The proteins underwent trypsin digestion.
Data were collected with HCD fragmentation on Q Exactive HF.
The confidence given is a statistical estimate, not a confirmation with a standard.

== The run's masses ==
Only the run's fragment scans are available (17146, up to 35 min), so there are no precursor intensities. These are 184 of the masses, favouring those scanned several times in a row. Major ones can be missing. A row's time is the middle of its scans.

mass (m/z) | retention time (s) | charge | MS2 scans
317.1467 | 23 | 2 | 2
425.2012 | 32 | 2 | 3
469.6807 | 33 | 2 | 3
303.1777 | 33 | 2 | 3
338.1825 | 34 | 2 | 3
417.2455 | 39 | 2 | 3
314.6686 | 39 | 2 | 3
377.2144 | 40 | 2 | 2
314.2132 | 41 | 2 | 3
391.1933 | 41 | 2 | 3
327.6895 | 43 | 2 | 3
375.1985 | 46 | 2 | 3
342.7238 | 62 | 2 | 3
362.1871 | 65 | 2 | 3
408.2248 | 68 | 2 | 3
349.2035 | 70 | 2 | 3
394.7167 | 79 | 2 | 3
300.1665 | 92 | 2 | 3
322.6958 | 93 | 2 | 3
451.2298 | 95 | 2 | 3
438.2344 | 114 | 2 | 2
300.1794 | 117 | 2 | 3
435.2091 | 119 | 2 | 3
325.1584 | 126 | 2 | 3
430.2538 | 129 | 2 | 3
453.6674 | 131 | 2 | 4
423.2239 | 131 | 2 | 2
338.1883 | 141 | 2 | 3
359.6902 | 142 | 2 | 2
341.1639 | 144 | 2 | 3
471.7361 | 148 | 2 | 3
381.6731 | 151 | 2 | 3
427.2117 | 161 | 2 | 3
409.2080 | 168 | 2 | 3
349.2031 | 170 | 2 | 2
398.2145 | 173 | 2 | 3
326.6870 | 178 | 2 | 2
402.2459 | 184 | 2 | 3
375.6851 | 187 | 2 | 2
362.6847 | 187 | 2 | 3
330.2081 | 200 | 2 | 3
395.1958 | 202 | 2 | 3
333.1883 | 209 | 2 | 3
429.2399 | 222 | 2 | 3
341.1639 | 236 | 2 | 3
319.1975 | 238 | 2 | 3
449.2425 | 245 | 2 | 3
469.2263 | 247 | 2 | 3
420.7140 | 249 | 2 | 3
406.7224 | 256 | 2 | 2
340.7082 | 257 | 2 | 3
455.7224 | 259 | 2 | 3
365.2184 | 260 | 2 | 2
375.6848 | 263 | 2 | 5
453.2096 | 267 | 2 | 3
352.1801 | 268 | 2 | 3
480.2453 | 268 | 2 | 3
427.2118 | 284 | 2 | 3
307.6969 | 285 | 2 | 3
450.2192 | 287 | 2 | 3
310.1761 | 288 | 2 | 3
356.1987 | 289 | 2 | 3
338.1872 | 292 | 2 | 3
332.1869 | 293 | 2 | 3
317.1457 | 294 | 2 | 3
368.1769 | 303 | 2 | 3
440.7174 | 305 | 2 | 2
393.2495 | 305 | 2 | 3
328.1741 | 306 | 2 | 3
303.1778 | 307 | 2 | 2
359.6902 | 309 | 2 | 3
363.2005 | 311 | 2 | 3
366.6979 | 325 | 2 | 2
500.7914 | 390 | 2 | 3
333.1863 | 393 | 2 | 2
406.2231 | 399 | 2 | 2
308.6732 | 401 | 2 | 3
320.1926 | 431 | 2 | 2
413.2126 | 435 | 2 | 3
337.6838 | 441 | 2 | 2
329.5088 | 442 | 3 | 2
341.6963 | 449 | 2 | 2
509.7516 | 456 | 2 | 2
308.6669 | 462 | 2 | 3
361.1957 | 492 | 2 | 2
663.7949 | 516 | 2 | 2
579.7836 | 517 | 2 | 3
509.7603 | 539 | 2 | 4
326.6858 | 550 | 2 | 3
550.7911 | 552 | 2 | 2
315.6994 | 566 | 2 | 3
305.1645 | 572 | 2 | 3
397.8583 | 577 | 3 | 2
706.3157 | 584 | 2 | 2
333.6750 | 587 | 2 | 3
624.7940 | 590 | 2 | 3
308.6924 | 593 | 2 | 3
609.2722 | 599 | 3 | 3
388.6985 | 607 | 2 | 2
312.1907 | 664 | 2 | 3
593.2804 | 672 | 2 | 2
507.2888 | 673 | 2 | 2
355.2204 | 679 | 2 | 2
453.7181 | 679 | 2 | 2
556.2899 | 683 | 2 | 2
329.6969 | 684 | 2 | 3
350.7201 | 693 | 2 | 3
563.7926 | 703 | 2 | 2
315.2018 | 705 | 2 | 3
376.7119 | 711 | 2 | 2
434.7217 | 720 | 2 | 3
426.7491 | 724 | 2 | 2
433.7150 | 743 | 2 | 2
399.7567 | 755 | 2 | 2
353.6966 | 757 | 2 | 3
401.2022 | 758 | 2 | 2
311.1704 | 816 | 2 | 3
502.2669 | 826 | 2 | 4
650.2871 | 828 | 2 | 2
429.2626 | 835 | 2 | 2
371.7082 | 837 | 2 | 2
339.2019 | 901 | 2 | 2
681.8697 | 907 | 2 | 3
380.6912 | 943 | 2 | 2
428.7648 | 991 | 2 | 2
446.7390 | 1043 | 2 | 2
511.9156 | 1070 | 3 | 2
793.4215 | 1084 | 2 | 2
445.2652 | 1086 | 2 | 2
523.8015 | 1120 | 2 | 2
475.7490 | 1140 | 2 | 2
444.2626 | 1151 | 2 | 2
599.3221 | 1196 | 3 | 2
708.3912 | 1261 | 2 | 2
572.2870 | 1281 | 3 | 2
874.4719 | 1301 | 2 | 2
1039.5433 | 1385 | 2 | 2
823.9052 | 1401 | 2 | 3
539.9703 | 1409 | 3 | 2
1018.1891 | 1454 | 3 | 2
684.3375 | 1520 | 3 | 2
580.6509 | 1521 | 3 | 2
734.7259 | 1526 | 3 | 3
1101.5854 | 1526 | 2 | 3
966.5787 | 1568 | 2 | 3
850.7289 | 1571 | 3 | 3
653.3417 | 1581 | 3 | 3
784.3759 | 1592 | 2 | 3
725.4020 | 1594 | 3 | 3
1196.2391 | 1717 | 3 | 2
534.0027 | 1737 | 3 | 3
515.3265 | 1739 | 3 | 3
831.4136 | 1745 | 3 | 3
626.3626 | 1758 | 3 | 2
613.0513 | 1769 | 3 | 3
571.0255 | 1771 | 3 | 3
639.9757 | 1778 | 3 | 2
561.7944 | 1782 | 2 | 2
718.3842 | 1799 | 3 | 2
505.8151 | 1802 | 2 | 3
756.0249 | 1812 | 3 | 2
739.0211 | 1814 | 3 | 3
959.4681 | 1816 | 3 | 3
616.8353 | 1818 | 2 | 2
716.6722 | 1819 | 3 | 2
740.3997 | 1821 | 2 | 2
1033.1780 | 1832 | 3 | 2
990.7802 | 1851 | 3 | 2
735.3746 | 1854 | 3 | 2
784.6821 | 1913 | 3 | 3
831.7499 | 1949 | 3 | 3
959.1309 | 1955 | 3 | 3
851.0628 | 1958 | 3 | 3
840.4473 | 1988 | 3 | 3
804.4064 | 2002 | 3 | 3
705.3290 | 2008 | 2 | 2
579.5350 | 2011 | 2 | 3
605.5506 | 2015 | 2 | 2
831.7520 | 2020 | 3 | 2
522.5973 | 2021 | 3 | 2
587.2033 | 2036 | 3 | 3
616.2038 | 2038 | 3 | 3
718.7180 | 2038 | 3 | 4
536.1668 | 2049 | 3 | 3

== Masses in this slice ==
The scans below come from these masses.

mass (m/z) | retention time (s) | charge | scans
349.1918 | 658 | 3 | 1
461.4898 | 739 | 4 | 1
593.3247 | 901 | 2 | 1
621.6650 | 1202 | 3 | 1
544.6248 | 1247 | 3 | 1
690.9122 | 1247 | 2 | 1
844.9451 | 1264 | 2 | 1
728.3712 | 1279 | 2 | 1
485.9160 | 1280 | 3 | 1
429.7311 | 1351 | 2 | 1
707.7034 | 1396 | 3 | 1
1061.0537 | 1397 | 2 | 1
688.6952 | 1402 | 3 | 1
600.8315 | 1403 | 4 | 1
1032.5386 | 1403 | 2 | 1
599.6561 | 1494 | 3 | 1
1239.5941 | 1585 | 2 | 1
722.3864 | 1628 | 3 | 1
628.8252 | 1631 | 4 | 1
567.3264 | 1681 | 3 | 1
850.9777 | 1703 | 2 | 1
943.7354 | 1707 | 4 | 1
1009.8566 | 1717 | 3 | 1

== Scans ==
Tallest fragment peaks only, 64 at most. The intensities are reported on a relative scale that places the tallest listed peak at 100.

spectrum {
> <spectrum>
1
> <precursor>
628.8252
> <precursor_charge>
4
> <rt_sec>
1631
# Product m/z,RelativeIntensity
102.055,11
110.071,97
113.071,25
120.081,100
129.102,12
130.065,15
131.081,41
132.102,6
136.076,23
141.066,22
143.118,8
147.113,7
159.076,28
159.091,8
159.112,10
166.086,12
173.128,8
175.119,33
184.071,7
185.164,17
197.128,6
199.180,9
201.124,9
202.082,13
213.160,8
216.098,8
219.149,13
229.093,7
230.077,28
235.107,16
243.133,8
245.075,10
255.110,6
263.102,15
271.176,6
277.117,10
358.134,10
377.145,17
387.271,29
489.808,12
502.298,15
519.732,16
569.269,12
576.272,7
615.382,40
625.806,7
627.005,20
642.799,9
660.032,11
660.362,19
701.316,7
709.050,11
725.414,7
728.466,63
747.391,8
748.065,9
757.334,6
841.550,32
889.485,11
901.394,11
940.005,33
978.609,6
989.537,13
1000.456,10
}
Rank 1: GTNDFVTNVDRDAEHLIIDVIR [99%]
Marked peaks: imm. E (102.055) | imm. H (110.071) | imm. F (120.081) | a_2 (131.081) | b_2-H2O (141.066) | b_2 (159.076) | internal-VT-CO (173.128) | y_1 (175.119) | internal-VI-CO (185.164) | internal-VT (201.124) | internal-ND-CO (202.082) | internal-VI (213.160) | internal-TN (216.098) | internal-ND (230.077) | internal-DF-CO (235.107) | b_3-H2O (255.110) | internal-DF (263.102) | y_2-NH3 (271.176) | internal-NDF (377.145) | y_3 (387.271) | y_8²⁺ (489.808) | y_4 (502.298) | y_5 (615.382) | y_16³⁺ (627.005) | y_17³⁺ (660.032) | y_17³⁺ isotope (660.362) | y_18³⁺ (709.050) | y_12²⁺ (725.414) | y_6 (728.466) | y_19³⁺ (747.391) | y_7 (841.550) | y_15²⁺ (889.485) | y_16²⁺ (940.005) | y_8 (978.609) | y_17²⁺ (989.537)

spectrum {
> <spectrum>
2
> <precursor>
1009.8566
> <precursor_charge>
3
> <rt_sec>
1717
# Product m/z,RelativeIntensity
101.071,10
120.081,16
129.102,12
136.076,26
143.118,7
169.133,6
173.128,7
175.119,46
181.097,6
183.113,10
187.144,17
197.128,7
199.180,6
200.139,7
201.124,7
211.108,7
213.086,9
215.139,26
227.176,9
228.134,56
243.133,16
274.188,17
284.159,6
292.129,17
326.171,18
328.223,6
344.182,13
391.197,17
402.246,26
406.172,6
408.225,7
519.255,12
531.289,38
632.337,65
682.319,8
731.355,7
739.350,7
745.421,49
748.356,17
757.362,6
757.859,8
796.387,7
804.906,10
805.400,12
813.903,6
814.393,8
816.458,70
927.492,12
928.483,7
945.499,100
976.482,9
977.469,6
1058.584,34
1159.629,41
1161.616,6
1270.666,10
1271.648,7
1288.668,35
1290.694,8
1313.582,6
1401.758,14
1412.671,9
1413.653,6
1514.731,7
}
Rank 1: LNYQYTDDKATVTLLETLEALTEQVR [99%]
Marked peaks: imm. Q (101.071) | imm. Y (136.076) | internal-TV-CO (173.128) | y_1 (175.119) | internal-TV-H2O (183.113) | internal-TL-CO (187.144) | internal-TL-H2O (197.128) | internal-LL-CO (199.180) | a_2 (200.139) | internal-TV (201.124) | b_2-NH3 (211.108) | internal-TL (215.139) | internal-LL (227.176) | b_2 (228.134) | internal-LE (243.133) | y_2 (274.188) | internal-YQ (292.129) | internal-LET-H2O (326.171) | internal-TLL (328.223) | internal-LET (344.182) | b_3 (391.197) | y_3 (402.246) | internal-NYQ (406.172) | b_4 (519.255) | y_4 (531.289) | y_5 (632.337) | b_5 (682.319) | y_6 (745.421) | b_13-H2O²⁺ (748.356) | b_13²⁺ (757.362) | b_13²⁺ isotope (757.859) | b_14-H2O²⁺ (804.906) | b_14-H2O²⁺ isotope (805.400) | b_14²⁺ (813.903) | y_7 (816.458) | y_8-H2O (927.492) | y_8 (945.499) | b_17-H2O²⁺ (976.482) | y_9 (1058.584) | y_10 (1159.629) | y_11-H2O (1270.666) | y_11-NH3 (1271.648) | y_11 (1288.668) | y_12 (1401.758) | b_12 (1412.671)

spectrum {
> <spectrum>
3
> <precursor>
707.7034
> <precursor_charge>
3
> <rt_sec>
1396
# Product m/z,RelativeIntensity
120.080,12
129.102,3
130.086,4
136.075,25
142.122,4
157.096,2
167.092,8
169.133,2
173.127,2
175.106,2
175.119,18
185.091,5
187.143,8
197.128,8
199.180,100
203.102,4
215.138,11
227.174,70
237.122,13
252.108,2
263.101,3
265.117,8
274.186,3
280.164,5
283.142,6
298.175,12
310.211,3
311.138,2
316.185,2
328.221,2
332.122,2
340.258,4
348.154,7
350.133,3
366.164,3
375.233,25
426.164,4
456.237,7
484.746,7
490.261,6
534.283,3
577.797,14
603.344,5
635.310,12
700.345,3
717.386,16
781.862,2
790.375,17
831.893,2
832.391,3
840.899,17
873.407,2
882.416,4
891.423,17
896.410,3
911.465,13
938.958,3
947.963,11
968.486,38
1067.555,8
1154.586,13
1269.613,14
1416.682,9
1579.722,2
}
Rank 1: LLLTTYFDSVGH[Carbamidomethyl]NLDTVR [90%]
Marked peaks: imm. F (120.080) | internal-VG-CO (129.102) | imm. Y (136.075) | internal-VG (157.096) | internal-TT-CO (175.106) | y_1 (175.119) | internal-TT-H2O (185.091) | internal-LT-CO (187.143) | internal-LT-H2O (197.128) | a_2 (199.180) | internal-TT (203.102) | internal-LT (215.138) | b_2 (227.174) | y_4-NH3²⁺ (237.122) | internal-GH[Carbamidomethyl] (252.108) | internal-FD (263.101) | internal-TY (265.117) | y_2 (274.186) | internal-YF-CO (283.142) | internal-LTT-H2O (298.175) | internal-LLT-H2O (310.211) | internal-YF (311.138) | internal-LTT (316.185) | internal-LLT (328.221) | internal-FDS-H2O (332.122) | b_3 (340.258) | internal-TTY-H2O (348.154) | internal-FDS (350.133) | internal-TTY (366.164) | y_3 (375.233) | internal-YFD (426.164) | y_7²⁺ (456.237) | y_8²⁺ (484.746) | y_4 (490.261) | y_9²⁺ (534.283) | y_10²⁺ (577.797) | y_5 (603.344) | y_11²⁺ (635.310) | y_6 (717.386) | y_13-NH3²⁺ (781.862) | y_13²⁺ (790.375) | y_14-H2O²⁺ (831.893) | y_14-NH3²⁺ (832.391) | y_14²⁺ (840.899) | y_15-H2O²⁺ (882.416) | y_15²⁺ (891.423) | y_7 (911.465) | y_16-H2O²⁺ (938.958) | y_16²⁺ (947.963) | y_8 (968.486) | y_9 (1067.555) | y_10 (1154.586) | y_11 (1269.613) | y_12 (1416.682)

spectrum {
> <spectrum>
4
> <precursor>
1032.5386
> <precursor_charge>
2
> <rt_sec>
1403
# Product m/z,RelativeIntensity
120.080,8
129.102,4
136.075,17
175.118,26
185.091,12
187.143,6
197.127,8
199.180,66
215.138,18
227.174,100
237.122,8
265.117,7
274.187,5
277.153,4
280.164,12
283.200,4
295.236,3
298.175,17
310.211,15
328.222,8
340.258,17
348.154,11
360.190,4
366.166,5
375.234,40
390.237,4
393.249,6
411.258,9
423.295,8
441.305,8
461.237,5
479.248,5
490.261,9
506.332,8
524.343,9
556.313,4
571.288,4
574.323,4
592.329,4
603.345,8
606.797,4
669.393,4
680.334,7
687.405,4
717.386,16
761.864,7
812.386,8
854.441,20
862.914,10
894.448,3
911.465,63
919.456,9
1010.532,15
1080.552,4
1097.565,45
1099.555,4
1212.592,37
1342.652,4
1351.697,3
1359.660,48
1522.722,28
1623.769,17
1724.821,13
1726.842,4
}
Against scan 3, this peptide measures about 57.03 Da lighter. The peaks in common include scan 3's b_2, b_3, y_1, y_2, y_3, y_4, y_5 and y_6. Moved by the same mass: that scan's y_7 to 854.441, y_8 to 911.465, y_9 to 1010.532, y_10 to 1097.565, y_11 to 1212.592.
Rank 1: LLLTTYFDSVGHNLDTVR [99%]
Marked peaks: imm. F (120.080) | imm. Y (136.075) | y_1 (175.118) | internal-LT-CO (187.143) | internal-LT-H2O (197.127) | a_2 (199.180) | internal-LT (215.138) | b_2 (227.174) | internal-TY-CO (237.122) | internal-TY (265.117) | y_2 (274.187) | internal-LLT-H2O (310.211) | internal-LLT (328.222) | b_3 (340.258) | internal-TTY-H2O (348.154) | internal-TTY (366.166) | y_3 (375.234) | b_4-H2O (423.295) | b_4 (441.305) | internal-LTTY (479.248) | y_4 (490.261) | b_5-H2O (524.343) | y_5 (603.345) | y_11²⁺ (606.797) | y_12²⁺ (680.334) | b_6-H2O (687.405) | y_6 (717.386) | y_13²⁺ (761.864) | y_14²⁺ (812.386) | y_7 (854.441) | y_15²⁺ (862.914) | y_8 (911.465) | y_16²⁺ (919.456) | y_9 (1010.532) | y_10 (1097.565) | y_11 (1212.592) | y_12 (1359.660) | y_13 (1522.722) | y_14 (1623.769) | y_15 (1724.821)

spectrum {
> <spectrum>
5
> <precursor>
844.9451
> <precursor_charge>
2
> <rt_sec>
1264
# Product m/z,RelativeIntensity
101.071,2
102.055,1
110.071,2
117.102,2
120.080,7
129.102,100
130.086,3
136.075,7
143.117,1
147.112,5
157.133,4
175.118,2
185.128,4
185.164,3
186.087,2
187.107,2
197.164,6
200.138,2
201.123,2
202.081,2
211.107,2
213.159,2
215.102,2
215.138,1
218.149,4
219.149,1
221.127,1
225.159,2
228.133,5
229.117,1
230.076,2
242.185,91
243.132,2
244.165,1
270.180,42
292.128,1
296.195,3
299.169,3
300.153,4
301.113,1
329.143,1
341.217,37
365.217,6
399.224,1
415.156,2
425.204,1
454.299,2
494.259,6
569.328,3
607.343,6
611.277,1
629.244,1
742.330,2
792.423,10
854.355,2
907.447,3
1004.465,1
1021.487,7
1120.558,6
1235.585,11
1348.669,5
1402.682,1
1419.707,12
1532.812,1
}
Rank 1: [Carbamidomethyl]-VIAIDVNDGQLEFAK [70%]; or anything else [30%]
Marked peaks: imm. Q (101.071) | imm. E (102.055) | imm. F (120.080) | a_1 (129.102) | y_1-NH3 (130.086) | y_1 (147.112) | internal-IA-CO (157.133) | internal-IA (185.128) | internal-GQ (186.087) | internal-DV-CO (187.107) | y_2-H2O (200.138) | y_2-NH3 (201.123) | internal-ND-CO (202.081) | internal-DV (215.102) | internal-LE-CO (215.138) | y_2 (218.149) | internal-ID (229.117) | internal-ND (230.076) | a_2 (242.185) | internal-LE (243.132) | b_2 (270.180) | internal-GQL (299.169) | internal-AID (300.153) | internal-DGQ (301.113) | internal-DVN (329.143) | b_3 (341.217) | y_3 (365.217) | internal-AIDV (399.224) | internal-NDGQ (415.156) | b_4 (454.299) | y_4 (494.259) | b_5 (569.328) | y_5 (607.343) | y_7 (792.423) | y_8 (907.447) | y_9-NH3 (1004.465) | y_9 (1021.487) | y_10 (1120.558) | y_11 (1235.585) | y_12 (1348.669) | y_13-NH3 (1402.682) | y_13 (1419.707)

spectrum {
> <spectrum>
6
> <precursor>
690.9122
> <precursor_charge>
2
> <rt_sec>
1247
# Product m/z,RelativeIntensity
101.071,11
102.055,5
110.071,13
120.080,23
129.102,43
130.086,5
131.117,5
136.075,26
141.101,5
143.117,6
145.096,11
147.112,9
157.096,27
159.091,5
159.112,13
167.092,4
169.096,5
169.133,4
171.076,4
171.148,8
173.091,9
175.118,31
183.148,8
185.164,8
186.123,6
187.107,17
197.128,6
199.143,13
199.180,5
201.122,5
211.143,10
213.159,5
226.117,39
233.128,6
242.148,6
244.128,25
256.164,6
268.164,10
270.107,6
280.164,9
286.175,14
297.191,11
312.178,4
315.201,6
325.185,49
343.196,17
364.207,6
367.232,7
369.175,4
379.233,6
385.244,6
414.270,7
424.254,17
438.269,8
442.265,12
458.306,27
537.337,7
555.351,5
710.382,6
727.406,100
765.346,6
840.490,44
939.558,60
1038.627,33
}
Rank 1: GVSVVVLPGDVALR [99%]
Marked peaks: a_2 (129.102) | b_2 (157.096) | internal-VS-CO (159.112) | internal-VS-H2O (169.096) | internal-VV-CO (171.148) | y_1 (175.118) | internal-LP-CO (183.148) | internal-VL-CO (185.164) | internal-VS (187.107) | internal-VV (199.143) | internal-LP (211.143) | internal-VL (213.159) | b_3-H2O (226.117) | b_3 (244.128) | internal-LPG (268.164) | internal-PGD (270.107) | internal-VSV (286.175) | a_4 (315.201) | b_4-H2O (325.185) | b_4 (343.196) | y_7²⁺ (364.207) | internal-VLPG (367.232) | internal-PGDV (369.175) | internal-VSVV (385.244) | a_5 (414.270) | b_5-H2O (424.254) | b_5 (442.265) | y_4 (458.306) | y_7-NH3 (710.382) | y_7 (727.406) | y_8 (840.490) | y_9 (939.558) | y_10 (1038.627)

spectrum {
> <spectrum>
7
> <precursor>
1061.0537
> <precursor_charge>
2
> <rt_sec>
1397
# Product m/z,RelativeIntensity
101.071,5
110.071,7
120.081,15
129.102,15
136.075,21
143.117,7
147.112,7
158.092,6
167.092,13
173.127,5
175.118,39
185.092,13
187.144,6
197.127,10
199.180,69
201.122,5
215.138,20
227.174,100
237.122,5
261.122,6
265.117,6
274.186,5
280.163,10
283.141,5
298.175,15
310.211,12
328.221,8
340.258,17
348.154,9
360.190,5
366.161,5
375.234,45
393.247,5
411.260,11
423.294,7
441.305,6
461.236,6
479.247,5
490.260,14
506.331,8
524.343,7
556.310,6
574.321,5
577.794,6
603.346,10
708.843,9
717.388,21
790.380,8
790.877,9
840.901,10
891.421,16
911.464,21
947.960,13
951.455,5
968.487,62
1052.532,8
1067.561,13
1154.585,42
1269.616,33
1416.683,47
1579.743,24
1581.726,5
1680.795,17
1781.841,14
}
The same neutral mass as scan 3, in a different charge state and at about the same time. Shared peaks include that scan's y_10, y_10²⁺, y_11, y_12, y_13²⁺, y_14²⁺, y_15²⁺ and y_16²⁺.
Rank 1: LLLTTYFDSVGH[Carbamidomethyl]NLDTVR [90%]
Marked peaks: imm. H (110.071) | imm. F (120.081) | imm. Y (136.075) | y_1-NH3 (158.092) | internal-TV-CO (173.127) | y_1 (175.118) | internal-LT-CO (187.144) | internal-LT-H2O (197.127) | a_2 (199.180) | internal-TV (201.122) | internal-LT (215.138) | b_2 (227.174) | internal-TY-CO (237.122) | internal-TY (265.117) | y_2 (274.186) | internal-LLT-H2O (310.211) | internal-LLT (328.221) | b_3 (340.258) | y_3 (375.234) | b_4-H2O (423.294) | b_4 (441.305) | internal-LTTY (479.247) | y_4 (490.260) | b_5-H2O (524.343) | y_10²⁺ (577.794) | y_5 (603.346) | y_12²⁺ (708.843) | y_6 (717.388) | y_13²⁺ (790.380) | y_13²⁺ isotope (790.877) | y_14²⁺ (840.901) | y_15²⁺ (891.421) | y_7 (911.464) | y_16²⁺ (947.960) | y_8-NH3 (951.455) | y_8 (968.487) | prec-NH3²⁺ (1052.532) | y_9 (1067.561) | y_10 (1154.585) | y_11 (1269.616) | y_12 (1416.683) | y_13 (1579.743) | y_14 (1680.795) | y_15 (1781.841)

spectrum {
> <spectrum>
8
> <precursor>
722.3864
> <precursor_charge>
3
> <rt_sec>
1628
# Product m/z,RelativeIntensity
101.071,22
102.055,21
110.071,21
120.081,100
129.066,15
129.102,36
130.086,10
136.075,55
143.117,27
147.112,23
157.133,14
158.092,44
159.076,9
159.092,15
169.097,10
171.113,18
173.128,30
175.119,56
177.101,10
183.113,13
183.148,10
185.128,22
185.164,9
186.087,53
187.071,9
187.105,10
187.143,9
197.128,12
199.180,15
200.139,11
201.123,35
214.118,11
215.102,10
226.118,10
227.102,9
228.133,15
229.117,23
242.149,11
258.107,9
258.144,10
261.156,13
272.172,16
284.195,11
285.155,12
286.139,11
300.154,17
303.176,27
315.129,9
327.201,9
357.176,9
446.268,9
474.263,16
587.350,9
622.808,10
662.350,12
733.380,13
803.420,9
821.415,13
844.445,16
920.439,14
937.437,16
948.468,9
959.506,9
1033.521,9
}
Rank 1: no peptide assigned

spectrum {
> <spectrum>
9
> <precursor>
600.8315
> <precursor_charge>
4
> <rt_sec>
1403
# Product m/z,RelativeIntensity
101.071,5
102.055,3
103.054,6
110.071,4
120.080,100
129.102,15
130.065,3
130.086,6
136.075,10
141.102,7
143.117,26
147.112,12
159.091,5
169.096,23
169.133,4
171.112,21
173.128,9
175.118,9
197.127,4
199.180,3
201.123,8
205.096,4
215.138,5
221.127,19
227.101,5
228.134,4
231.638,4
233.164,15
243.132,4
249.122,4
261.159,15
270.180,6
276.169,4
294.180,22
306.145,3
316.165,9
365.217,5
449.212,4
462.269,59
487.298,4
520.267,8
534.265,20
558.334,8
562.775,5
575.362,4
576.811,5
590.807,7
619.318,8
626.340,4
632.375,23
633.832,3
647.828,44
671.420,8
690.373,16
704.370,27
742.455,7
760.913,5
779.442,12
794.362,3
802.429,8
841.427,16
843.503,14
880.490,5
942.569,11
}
Rank 1: AVVYDRHPEIGGLLTFGIPAFK [99%]
Marked peaks: imm. E (102.055) | imm. H (110.071) | imm. F (120.080) | y_1-H2O (129.102) | y_1-NH3 (130.086) | imm. Y (136.075) | internal-PA-CO (141.102) | a_2 (143.117) | y_1 (147.112) | internal-PA (169.096) | b_2 (171.112) | internal-LT-H2O (197.127) | internal-FG (205.096) | internal-LT (215.138) | internal-TF-CO (221.127) | internal-PE (227.101) | internal-IGG (228.134) | y_4²⁺ (231.638) | internal-EI (243.132) | internal-TF (249.122) | b_3 (270.180) | y_2-H2O (276.169) | y_2 (294.180) | internal-TFG (306.145) | internal-PAF (316.165) | y_3 (365.217) | y_4 (462.269) | b_9²⁺ (534.265) | b_10²⁺ (590.807) | b_11²⁺ (619.318) | y_6 (632.375) | b_12²⁺ (647.828) | b_6 (704.370) | b_14²⁺ (760.913) | y_7 (779.442) | b_15-H2O²⁺ (802.429) | b_7 (841.427) | y_8 (880.490)

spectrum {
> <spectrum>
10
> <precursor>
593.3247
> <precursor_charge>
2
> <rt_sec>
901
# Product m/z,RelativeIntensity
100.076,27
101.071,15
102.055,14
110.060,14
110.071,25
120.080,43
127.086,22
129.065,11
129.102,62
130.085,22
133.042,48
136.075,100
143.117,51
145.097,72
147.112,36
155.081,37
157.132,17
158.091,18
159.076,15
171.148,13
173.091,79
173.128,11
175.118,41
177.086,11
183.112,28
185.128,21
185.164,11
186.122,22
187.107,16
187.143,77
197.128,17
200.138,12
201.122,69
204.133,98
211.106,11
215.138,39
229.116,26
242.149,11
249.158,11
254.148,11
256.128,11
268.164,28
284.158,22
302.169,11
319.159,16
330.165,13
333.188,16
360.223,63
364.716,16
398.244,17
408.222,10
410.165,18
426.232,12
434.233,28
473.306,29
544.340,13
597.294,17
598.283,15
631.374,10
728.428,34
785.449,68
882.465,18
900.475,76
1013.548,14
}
Rank 1: ATIDGPSALGVGK [99%]
Marked peaks: y_1-H2O (129.102) | y_1-NH3 (130.085) | a_2 (145.097) | y_1 (147.112) | b_2-H2O (155.081) | b_2 (173.091) | y_2-H2O (186.122) | y_2-NH3 (187.107) | y_2 (204.133) | internal-ALG (242.149) | internal-PSA (256.128) | b_3-H2O (268.164) | internal-TID (330.165) | y_4 (360.223) | y_8²⁺ (364.716) | internal-PSALG (426.232) | y_5 (473.306) | y_6 (544.340) | y_7 (631.374) | y_8 (728.428) | y_9 (785.449) | y_10-H2O (882.465) | y_10 (900.475)

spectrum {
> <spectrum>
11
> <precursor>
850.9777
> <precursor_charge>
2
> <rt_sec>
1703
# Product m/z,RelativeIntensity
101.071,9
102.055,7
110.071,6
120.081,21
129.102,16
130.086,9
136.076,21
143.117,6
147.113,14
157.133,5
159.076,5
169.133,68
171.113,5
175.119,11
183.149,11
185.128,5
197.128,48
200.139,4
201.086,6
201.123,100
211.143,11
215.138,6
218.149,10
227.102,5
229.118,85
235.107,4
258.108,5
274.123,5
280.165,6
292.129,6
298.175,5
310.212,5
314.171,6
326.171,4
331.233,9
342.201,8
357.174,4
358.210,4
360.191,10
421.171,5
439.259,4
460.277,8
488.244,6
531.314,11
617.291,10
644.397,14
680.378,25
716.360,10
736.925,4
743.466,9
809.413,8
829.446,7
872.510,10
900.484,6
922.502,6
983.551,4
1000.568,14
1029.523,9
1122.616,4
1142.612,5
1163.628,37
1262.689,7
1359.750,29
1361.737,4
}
Rank 1: DILPVYQQ[Deamidated]VLAELAK [99%]
Marked peaks: imm. Q (101.071) | imm. E (102.055) | y_1-H2O (129.102) | y_1-NH3 (130.086) | imm. Y (136.076) | y_1 (147.113) | internal-LA-CO (157.133) | internal-PV-CO (169.133) | internal-LP-CO (183.149) | internal-LA (185.128) | internal-PV (197.128) | y_2-H2O (200.139) | internal-AE (201.086) | a_2 (201.123) | internal-LP (211.143) | y_2 (218.149) | b_2 (229.118) | internal-QQ[Deamidated] (258.108) | internal-YQ (292.129) | internal-LPV (310.212) | internal-LAE (314.171) | y_3 (331.233) | b_3 (342.201) | internal-QQ[Deamidated]V (357.174) | internal-PVY (360.191) | internal-YQQ[Deamidated] (421.171) | b_4 (439.259) | y_4 (460.277) | y_5 (531.314) | internal-PVYQQ[Deamidated] (617.291) | y_6 (644.397) | y_12²⁺ (680.378) | internal-PVYQQ[Deamidated]V (716.360) | y_13²⁺ (736.925) | y_7 (743.466) | b_7 (829.446) | y_8 (872.510) | y_9 (1000.568) | y_10 (1163.628) | y_11 (1262.689) | y_12 (1359.750)

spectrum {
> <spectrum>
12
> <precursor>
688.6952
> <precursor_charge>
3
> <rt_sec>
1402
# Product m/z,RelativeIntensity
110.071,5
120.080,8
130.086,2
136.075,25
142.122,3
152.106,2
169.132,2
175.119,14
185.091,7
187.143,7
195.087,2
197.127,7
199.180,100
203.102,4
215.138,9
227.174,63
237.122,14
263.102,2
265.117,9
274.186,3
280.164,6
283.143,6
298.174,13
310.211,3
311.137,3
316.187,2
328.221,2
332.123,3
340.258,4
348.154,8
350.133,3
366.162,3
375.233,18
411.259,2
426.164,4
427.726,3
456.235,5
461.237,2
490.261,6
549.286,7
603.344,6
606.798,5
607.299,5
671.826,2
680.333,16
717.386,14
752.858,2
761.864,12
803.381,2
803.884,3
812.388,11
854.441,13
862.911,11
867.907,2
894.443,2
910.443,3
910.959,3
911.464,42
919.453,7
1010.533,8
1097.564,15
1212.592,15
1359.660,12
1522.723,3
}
Same neutral mass as scan 4, at another charge and at about the same time. Shared peaks include that scan's y_11²⁺, y_12, y_12²⁺, y_13, y_13²⁺, y_14²⁺, y_15²⁺ and y_16²⁺.
Rank 1: LLLTTYFDSVGHNLDTVR [99%]
Marked peaks: imm. H (110.071) | imm. F (120.080) | imm. Y (136.075) | y_1 (175.119) | internal-TT-H2O (185.091) | internal-LT-CO (187.143) | internal-GH (195.087) | internal-LT-H2O (197.127) | a_2 (199.180) | internal-TT (203.102) | internal-LT (215.138) | b_2 (227.174) | y_4-NH3²⁺ (237.122) | internal-FD (263.102) | internal-TY (265.117) | y_2 (274.186) | internal-YF-CO (283.143) | internal-LTT-H2O (298.174) | internal-LLT-H2O (310.211) | internal-YF (311.137) | internal-LTT (316.187) | internal-LLT (328.221) | internal-FDS-H2O (332.123) | b_3 (340.258) | internal-TTY-H2O (348.154) | internal-FDS (350.133) | internal-TTY (366.162) | y_3 (375.233) | internal-YFD (426.164) | y_7²⁺ (427.726) | y_8²⁺ (456.235) | y_4 (490.261) | y_10²⁺ (549.286) | y_5 (603.344) | y_11²⁺ (606.798) | y_11²⁺ isotope (607.299) | y_12-NH3²⁺ (671.826) | y_12²⁺ (680.333) | y_6 (717.386) | y_13-H2O²⁺ (752.858) | y_13²⁺ (761.864) | y_14-H2O²⁺ (803.381) | y_14-H2O²⁺ isotope (803.884) | y_14²⁺ (812.388) | y_7 (854.441) | y_15²⁺ (862.911) | y_8-NH3 (894.443) | y_16-H2O²⁺ (910.443) | y_8 (911.464) | y_16²⁺ (919.453) | y_9 (1010.533) | y_10 (1097.564) | y_11 (1212.592) | y_12 (1359.660) | y_13 (1522.723)

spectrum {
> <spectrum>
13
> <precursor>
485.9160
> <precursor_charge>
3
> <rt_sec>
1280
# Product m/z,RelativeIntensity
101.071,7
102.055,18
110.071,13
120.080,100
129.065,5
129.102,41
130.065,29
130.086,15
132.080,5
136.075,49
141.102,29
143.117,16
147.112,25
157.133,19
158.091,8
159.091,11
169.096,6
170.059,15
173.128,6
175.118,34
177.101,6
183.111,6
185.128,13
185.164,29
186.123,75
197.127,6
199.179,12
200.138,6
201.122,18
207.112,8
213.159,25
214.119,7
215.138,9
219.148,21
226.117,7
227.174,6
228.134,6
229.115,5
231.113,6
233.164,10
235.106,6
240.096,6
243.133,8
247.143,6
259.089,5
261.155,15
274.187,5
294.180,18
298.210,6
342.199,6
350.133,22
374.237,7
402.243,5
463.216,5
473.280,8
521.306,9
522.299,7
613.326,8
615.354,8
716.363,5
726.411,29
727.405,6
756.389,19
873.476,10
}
Rank 1: VLEEVSDYFLNK [99%]
Marked peaks: imm. E (102.055) | imm. F (120.080) | y_1-H2O (129.102) | y_1-NH3 (130.086) | imm. Y (136.075) | y_1 (147.112) | a_2 (185.164) | b_2 (213.159) | y_2 (261.155) | b_3 (342.199) | y_3 (374.237) | y_4 (521.306)

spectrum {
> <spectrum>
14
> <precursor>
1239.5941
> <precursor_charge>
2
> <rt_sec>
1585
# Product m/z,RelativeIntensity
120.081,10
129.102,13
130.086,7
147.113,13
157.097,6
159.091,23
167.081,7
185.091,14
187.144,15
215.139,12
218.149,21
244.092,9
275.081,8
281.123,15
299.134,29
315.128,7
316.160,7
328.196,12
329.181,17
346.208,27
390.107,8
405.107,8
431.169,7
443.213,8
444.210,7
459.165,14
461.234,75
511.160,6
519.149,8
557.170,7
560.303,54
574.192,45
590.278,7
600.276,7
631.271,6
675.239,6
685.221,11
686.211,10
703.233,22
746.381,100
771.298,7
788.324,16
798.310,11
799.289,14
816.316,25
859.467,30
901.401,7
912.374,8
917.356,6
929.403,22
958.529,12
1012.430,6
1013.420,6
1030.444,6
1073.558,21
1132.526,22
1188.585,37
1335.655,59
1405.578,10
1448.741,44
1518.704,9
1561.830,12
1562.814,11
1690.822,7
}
Rank 1: LTPSNC[Carbamidomethyl]DELLFDDVIWVDQAK [99%]
Marked peaks: imm. F (120.081) | y_1-H2O (129.102) | y_1-NH3 (130.086) | y_1 (147.113) | internal-PS-CO (157.097) | imm. W (159.091) | internal-PS-H2O (167.081) | internal-PS (185.091) | a_2 (187.144) | b_2 (215.139) | y_2 (218.149) | internal-DQ (244.092) | internal-NC[Carbamidomethyl] (275.081) | internal-PSN-H2O (281.123) | internal-PSN (299.134) | internal-DQA (315.128) | y_3-H2O (328.196) | y_3-NH3 (329.181) | y_3 (346.208) | internal-NC[Carbamidomethyl]D (390.107) | internal-C[Carbamidomethyl]DE (405.107) | internal-DDVI (443.213) | y_4-NH3 (444.210) | internal-PSNC[Carbamidomethyl] (459.165) | y_4 (461.234) | internal-NC[Carbamidomethyl]DE (519.149) | y_5 (560.303) | internal-PSNC[Carbamidomethyl]D (574.192) | internal-PSNC[Carbamidomethyl]DE (703.233) | y_6 (746.381) | b_7-NH3 (771.298) | b_7 (788.324) | y_7 (859.467) | b_8 (917.356) | y_8 (958.529) | b_9-H2O (1012.430) | b_9-NH3 (1013.420) | b_9 (1030.444) | y_9 (1073.558) | y_19²⁺ (1132.526) | y_10 (1188.585) | y_11 (1335.655) | y_12 (1448.741) | y_13 (1561.830)

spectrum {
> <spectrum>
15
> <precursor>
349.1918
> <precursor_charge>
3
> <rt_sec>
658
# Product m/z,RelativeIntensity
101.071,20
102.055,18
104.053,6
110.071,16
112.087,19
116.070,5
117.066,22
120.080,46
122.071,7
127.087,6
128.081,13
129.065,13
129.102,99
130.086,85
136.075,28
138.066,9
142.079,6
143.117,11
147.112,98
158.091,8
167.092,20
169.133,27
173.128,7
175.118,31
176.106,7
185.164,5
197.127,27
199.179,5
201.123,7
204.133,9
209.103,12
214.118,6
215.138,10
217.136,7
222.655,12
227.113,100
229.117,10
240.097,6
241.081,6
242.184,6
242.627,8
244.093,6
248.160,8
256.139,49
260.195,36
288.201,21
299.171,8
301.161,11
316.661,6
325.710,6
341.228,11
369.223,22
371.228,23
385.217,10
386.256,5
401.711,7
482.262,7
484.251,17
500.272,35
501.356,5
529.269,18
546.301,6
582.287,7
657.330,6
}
Rank 1: [Carbamidomethyl]-SRLDQELK [60%]; or anything else [40%]
Marked peaks: imm. Q (101.071) | imm. E (102.055) | imm. R-NH3 (112.087) | a_1 (117.066) | y_1-H2O (129.102) | y_1-NH3 (130.086) | b_2-H2O²⁺ (142.079) | y_1 (147.112) | y_2-H2O (242.184) | y_2 (260.195) | b_2 (301.161) | y_5²⁺ (316.661) | y_3-H2O (371.228) | internal-RLD (385.217) | y_4-NH3 (500.272) | b_4 (529.269) | b_5 (657.330)

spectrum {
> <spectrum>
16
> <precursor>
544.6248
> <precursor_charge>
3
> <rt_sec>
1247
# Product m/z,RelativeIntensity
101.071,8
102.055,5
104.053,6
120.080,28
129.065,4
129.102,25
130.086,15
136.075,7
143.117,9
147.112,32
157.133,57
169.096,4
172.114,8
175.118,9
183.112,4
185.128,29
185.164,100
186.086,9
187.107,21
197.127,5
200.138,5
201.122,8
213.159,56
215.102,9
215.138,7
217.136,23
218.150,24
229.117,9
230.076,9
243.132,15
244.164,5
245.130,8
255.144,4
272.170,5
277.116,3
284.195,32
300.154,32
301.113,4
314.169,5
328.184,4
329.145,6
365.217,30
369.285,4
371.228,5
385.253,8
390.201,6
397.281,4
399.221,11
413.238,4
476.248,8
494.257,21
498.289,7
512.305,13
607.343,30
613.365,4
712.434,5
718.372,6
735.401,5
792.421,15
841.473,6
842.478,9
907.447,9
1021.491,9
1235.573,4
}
Rank 1: VIAIDVNDGQLEFAK [99%]
Marked peaks: imm. Q (101.071) | imm. E (102.055) | imm. F (120.080) | y_1-H2O (129.102) | y_1-NH3 (130.086) | y_1 (147.112) | internal-IA-CO (157.133) | y_3²⁺ (183.112) | internal-IA (185.128) | a_2 (185.164) | internal-GQ (186.086) | internal-DV-CO (187.107) | y_2-H2O (200.138) | y_2-NH3 (201.122) | b_2 (213.159) | internal-DV (215.102) | internal-LE-CO (215.138) | y_2 (218.150) | internal-ID (229.117) | internal-ND (230.076) | internal-LE (243.132) | internal-EF (277.116) | b_3 (284.195) | internal-AID (300.154) | internal-DGQ (301.113) | internal-IDV (328.184) | internal-DVN (329.145) | y_3 (365.217) | a_4 (369.285) | internal-LEF (390.201) | b_4 (397.281) | internal-AIDV (399.221) | internal-IAID (413.238) | y_4-H2O (476.248) | y_4 (494.257) | b_5 (512.305) | y_5 (607.343) | y_6-NH3 (718.372) | y_6 (735.401) | y_7 (792.421) | y_8 (907.447) | y_9 (1021.491) | y_11 (1235.573)
Looks chimeric with: MLEVLDIPR, 2+, precursor 543.30. Ions: y_1 (175.118) | b_2 (245.130) | y_2 (272.170) | y_3 (385.253) | y_5 (613.365) | y_6 (712.434) | y_7 (841.473)

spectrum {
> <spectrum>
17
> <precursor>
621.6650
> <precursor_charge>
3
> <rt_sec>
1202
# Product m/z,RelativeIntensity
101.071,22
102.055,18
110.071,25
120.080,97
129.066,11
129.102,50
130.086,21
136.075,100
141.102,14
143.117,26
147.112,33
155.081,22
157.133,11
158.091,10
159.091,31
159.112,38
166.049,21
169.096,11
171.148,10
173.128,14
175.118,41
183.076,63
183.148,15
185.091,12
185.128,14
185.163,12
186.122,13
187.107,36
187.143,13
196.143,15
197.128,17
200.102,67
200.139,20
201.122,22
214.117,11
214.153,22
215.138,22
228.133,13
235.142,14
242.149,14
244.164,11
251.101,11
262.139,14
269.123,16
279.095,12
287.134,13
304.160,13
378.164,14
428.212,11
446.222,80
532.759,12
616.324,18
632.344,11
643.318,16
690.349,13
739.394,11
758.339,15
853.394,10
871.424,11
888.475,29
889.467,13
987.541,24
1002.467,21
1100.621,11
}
Rank 1: AQSVVDYLVSK[Carbamidomethyl]GIPSDK [75%]; or anything else [25%]
Marked peaks: imm. Q (101.071) | y_1-H2O (129.102) | y_1-NH3 (130.086) | imm. Y (136.075) | y_1 (147.112) | b_2-NH3 (183.076) | b_2 (200.102) | y_2 (262.139) | b_3-H2O (269.123) | b_3 (287.134) | internal-VDY (378.164) | y_4-H2O (428.212) | y_4 (446.222) | y_6 (616.324) | y_11²⁺ (632.344) | y_13²⁺ (739.394) | y_8 (888.475) | y_9 (987.541) | y_10 (1100.621)

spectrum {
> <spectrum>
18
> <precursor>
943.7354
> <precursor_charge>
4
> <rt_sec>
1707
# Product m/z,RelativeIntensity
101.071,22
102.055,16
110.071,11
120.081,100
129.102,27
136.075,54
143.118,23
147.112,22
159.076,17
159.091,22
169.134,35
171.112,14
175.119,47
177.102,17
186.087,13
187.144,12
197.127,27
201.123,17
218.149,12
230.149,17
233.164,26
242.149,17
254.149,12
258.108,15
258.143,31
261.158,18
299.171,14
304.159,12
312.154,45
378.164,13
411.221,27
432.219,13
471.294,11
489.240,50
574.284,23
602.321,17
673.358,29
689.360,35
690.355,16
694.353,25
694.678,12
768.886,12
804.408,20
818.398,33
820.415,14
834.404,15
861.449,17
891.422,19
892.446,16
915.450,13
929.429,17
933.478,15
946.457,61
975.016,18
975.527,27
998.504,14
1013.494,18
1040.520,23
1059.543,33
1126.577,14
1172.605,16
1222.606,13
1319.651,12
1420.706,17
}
Rank 1: FLPVDVYVPGC[Carbamidomethyl]PPRPEAFLQGLM[Oxidation]LLQESIGQER [90%]
Marked peaks: imm. Q (101.071) | imm. E (102.055) | imm. F (120.081) | imm. Y (136.075) | y_1 (175.119) | a_2 (233.164) | internal-VPG (254.149) | internal-SIG (258.143) | b_2 (261.158) | internal-LQG (299.171) | y_2 (304.159) | internal-PVD (312.154) | internal-DVY (378.164) | internal-PVDV (411.221) | y_3 (432.219) | y_4 (489.240) | internal-PVDVY (574.284) | y_5 (602.321) | internal-PVDVYV (673.358) | y_6 (689.360) | y_7 (818.398) | y_8-NH3 (929.429) | y_8 (946.457) | y_17²⁺ (975.016) | y_9 (1059.543) | y_10 (1172.605) | y_11 (1319.651)

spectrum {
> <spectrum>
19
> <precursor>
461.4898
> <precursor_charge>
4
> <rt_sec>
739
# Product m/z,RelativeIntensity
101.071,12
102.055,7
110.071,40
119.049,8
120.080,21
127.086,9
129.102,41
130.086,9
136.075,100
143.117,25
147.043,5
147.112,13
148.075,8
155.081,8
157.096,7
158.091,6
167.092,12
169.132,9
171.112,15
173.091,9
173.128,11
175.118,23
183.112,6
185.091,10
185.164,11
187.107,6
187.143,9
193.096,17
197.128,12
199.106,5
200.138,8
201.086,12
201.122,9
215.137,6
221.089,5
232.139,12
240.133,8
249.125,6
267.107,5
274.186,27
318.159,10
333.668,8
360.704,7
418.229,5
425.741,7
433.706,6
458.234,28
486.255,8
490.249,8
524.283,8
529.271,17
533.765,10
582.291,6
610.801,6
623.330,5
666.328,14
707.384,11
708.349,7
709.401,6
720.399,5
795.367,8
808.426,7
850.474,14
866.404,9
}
Rank 1: no peptide assigned

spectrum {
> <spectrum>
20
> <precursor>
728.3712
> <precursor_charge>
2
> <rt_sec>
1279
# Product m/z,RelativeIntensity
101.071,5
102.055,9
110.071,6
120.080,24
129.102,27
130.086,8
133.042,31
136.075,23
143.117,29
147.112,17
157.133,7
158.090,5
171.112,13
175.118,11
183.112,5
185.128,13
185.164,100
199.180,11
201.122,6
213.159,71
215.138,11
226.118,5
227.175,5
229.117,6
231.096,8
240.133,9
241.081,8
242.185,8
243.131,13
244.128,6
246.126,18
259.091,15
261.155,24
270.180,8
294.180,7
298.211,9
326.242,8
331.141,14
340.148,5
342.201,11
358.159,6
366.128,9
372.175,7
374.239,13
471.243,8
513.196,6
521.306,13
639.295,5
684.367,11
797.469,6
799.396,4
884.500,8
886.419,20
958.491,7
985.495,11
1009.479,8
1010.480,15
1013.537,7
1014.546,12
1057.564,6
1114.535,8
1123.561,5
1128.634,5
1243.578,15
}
Same neutral mass as scan 13, at another charge and at about the same time. The peaks in common include that scan's b_2, b_3, y_1, y_2, y_3 and y_4.
Rank 1: VLEEVSDYFLNK [99%]
Marked peaks: imm. E (102.055) | imm. F (120.080) | y_1-H2O (129.102) | y_1-NH3 (130.086) | imm. Y (136.075) | y_1 (147.112) | a_2 (185.164) | internal-EV-CO (201.122) | b_2 (213.159) | internal-LE-CO (215.138) | internal-EV (229.117) | internal-EE-CO (231.096) | internal-EE-H2O (241.081) | internal-LE (243.131) | y_2-NH3 (244.128) | internal-EE (259.091) | y_2 (261.155) | internal-EEV-H2O (340.148) | b_3 (342.201) | internal-EEV (358.159) | internal-SDY (366.128) | internal-LEE (372.175) | y_3 (374.239) | b_4 (471.243) | internal-SDYF (513.196) | y_4 (521.306) | y_5 (684.367) | y_6 (799.396) | y_7 (886.419) | y_8 (985.495) | y_9 (1114.535) | y_10 (1243.578)

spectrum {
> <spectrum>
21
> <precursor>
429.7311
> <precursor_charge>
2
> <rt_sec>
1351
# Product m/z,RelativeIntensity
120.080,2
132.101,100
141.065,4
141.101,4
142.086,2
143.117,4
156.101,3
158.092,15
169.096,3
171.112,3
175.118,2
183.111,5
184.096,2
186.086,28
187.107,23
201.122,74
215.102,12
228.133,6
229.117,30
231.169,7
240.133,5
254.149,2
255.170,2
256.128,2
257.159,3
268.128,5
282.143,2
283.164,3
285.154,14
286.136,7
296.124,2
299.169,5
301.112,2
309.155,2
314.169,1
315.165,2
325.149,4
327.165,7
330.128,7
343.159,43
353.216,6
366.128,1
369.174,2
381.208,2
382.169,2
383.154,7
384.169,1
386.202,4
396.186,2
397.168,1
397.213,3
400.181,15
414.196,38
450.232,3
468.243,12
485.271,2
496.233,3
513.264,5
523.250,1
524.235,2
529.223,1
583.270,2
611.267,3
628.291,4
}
Rank 1: DLNAVDVL [99%]
Marked peaks: y_1 (132.101) | internal-AV-CO (143.117) | internal-NA-CO (158.092) | internal-AV (171.112) | internal-NA (186.086) | internal-VD-CO (187.107) | a_2 (201.122) | internal-VD (215.102) | internal-LN (228.133) | b_2 (229.117) | y_2 (231.169) | internal-NAV (285.154) | internal-AVD (286.136) | internal-LNA (299.169) | internal-VDV (314.169) | a_3 (315.165) | b_3-H2O (325.149) | b_3 (343.159) | a_4 (386.202) | b_4-H2O (396.186) | b_4-NH3 (397.168) | internal-NAVD (400.181) | b_4 (414.196) | a_5 (485.271) | b_5-NH3 (496.233) | b_5 (513.264) | b_6-NH3 (611.267) | b_6 (628.291)

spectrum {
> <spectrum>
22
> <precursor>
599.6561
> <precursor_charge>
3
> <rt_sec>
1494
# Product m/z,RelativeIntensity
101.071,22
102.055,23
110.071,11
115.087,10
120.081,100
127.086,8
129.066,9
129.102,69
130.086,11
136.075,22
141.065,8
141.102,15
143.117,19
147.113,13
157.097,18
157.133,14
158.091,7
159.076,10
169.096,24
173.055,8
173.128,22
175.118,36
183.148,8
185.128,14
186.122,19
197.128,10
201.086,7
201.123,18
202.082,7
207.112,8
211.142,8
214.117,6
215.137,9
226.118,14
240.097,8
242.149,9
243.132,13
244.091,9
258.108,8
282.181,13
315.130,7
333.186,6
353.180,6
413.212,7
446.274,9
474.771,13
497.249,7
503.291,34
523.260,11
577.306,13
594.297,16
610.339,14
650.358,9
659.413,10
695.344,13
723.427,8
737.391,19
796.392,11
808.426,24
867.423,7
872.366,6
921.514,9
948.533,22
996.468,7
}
Rank 1: LPALFC[Carbamidomethyl]FPQILQH[Carbamidomethyl]R [75%]; or anything else [25%]
Marked peaks: imm. Q (101.071) | imm. H (110.071) | imm. F (120.081) | y_1-NH3 (158.091) | y_1 (175.118) | a_2 (183.148) | b_2 (211.142) | b_3 (282.181) | y_7²⁺ (474.771) | y_4 (610.339) | y_5 (723.427) | y_7 (948.533)

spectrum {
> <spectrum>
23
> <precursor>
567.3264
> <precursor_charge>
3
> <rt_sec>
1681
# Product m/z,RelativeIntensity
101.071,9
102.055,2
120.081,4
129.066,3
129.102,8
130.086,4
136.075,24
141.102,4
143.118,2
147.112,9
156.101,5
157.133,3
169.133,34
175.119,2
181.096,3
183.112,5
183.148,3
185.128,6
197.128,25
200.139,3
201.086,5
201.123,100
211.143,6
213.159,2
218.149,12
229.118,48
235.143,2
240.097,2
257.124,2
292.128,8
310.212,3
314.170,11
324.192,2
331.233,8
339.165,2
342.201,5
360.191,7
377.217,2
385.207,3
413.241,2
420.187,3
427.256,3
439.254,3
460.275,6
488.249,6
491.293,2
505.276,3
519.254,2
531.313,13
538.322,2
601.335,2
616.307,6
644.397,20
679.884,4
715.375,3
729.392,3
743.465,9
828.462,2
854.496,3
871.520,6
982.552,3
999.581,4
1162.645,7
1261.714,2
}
Relative to scan 11, the neutral mass is about 0.98 Da lighter. The peaks in common include scan 11's b_4, y_1, y_2, y_3, y_4, y_5, y_6 and y_7. Moved by the same mass, divided by the ion's charge: that scan's y_8 to 871.520, y_9 to 999.581, y_10 to 1162.645, y_11 to 1261.714, y_12²⁺ to 679.884.
Rank 1: DILPVYQQVLAELAK [99%]
Marked peaks: imm. Q (101.071) | imm. E (102.055) | y_1-H2O (129.102) | y_1-NH3 (130.086) | imm. Y (136.075) | y_1 (147.112) | internal-LA-CO (157.133) | internal-PV-CO (169.133) | internal-LP-CO (183.148) | internal-LA (185.128) | internal-PV (197.128) | y_2-H2O (200.139) | internal-AE (201.086) | a_2 (201.123) | internal-LP (211.143) | internal-VL (213.159) | y_2 (218.149) | b_2 (229.118) | internal-QQ (257.124) | internal-YQ (292.128) | internal-LPV (310.212) | internal-LAE (314.170) | b_3-H2O (324.192) | y_3 (331.233) | b_3 (342.201) | internal-PVY (360.191) | internal-AELA (385.207) | internal-VLAE (413.241) | internal-YQQ (420.187) | y_8-H2O²⁺ (427.256) | b_4 (439.254) | y_4 (460.275) | internal-PVYQ (488.249) | y_9-H2O²⁺ (491.293) | internal-VYQQ (519.254) | y_5 (531.313) | b_5 (538.322) | internal-PVYQQ (616.307) | y_6 (644.397) | y_12²⁺ (679.884) | internal-PVYQQV (715.375) | y_7 (743.465) | y_8-NH3 (854.496) | y_8 (871.520) | y_9-NH3 (982.552) | y_9 (999.581) | y_10 (1162.645) | y_11 (1261.714)

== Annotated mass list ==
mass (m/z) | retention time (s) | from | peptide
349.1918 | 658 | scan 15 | [Carbamidomethyl]-SRLDQELK (uncertain)
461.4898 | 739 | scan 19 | unlabelled
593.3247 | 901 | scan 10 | ATIDGPSALGVGK
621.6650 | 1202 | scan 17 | AQSVVDYLVSK[Carbamidomethyl]GIPSDK (uncertain)
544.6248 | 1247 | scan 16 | VIAIDVNDGQLEFAK
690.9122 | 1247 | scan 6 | GVSVVVLPGDVALR
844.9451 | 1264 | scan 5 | [Carbamidomethyl]-VIAIDVNDGQLEFAK (uncertain)
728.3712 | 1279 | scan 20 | VLEEVSDYFLNK
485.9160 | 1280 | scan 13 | VLEEVSDYFLNK
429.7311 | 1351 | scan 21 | DLNAVDVL
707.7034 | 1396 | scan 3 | LLLTTYFDSVGH[Carbamidomethyl]NLDTVR
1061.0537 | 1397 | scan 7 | LLLTTYFDSVGH[Carbamidomethyl]NLDTVR
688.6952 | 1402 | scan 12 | LLLTTYFDSVGHNLDTVR
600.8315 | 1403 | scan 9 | AVVYDRHPEIGGLLTFGIPAFK
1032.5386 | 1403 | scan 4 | LLLTTYFDSVGHNLDTVR
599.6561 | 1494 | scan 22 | LPALFC[Carbamidomethyl]FPQILQH[Carbamidomethyl]R (uncertain)
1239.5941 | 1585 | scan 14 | LTPSNC[Carbamidomethyl]DELLFDDVIWVDQAK
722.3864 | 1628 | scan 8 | unlabelled
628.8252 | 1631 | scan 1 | GTNDFVTNVDRDAEHLIIDVIR
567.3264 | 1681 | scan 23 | DILPVYQQVLAELAK
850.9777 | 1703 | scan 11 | DILPVYQQ[Deamidated]VLAELAK
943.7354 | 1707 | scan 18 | FLPVDVYVPGC[Carbamidomethyl]PPRPEAFLQGLM[Oxidation]LLQESIGQER
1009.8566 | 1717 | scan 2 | LNYQYTDDKATVTLLETLEALTEQVR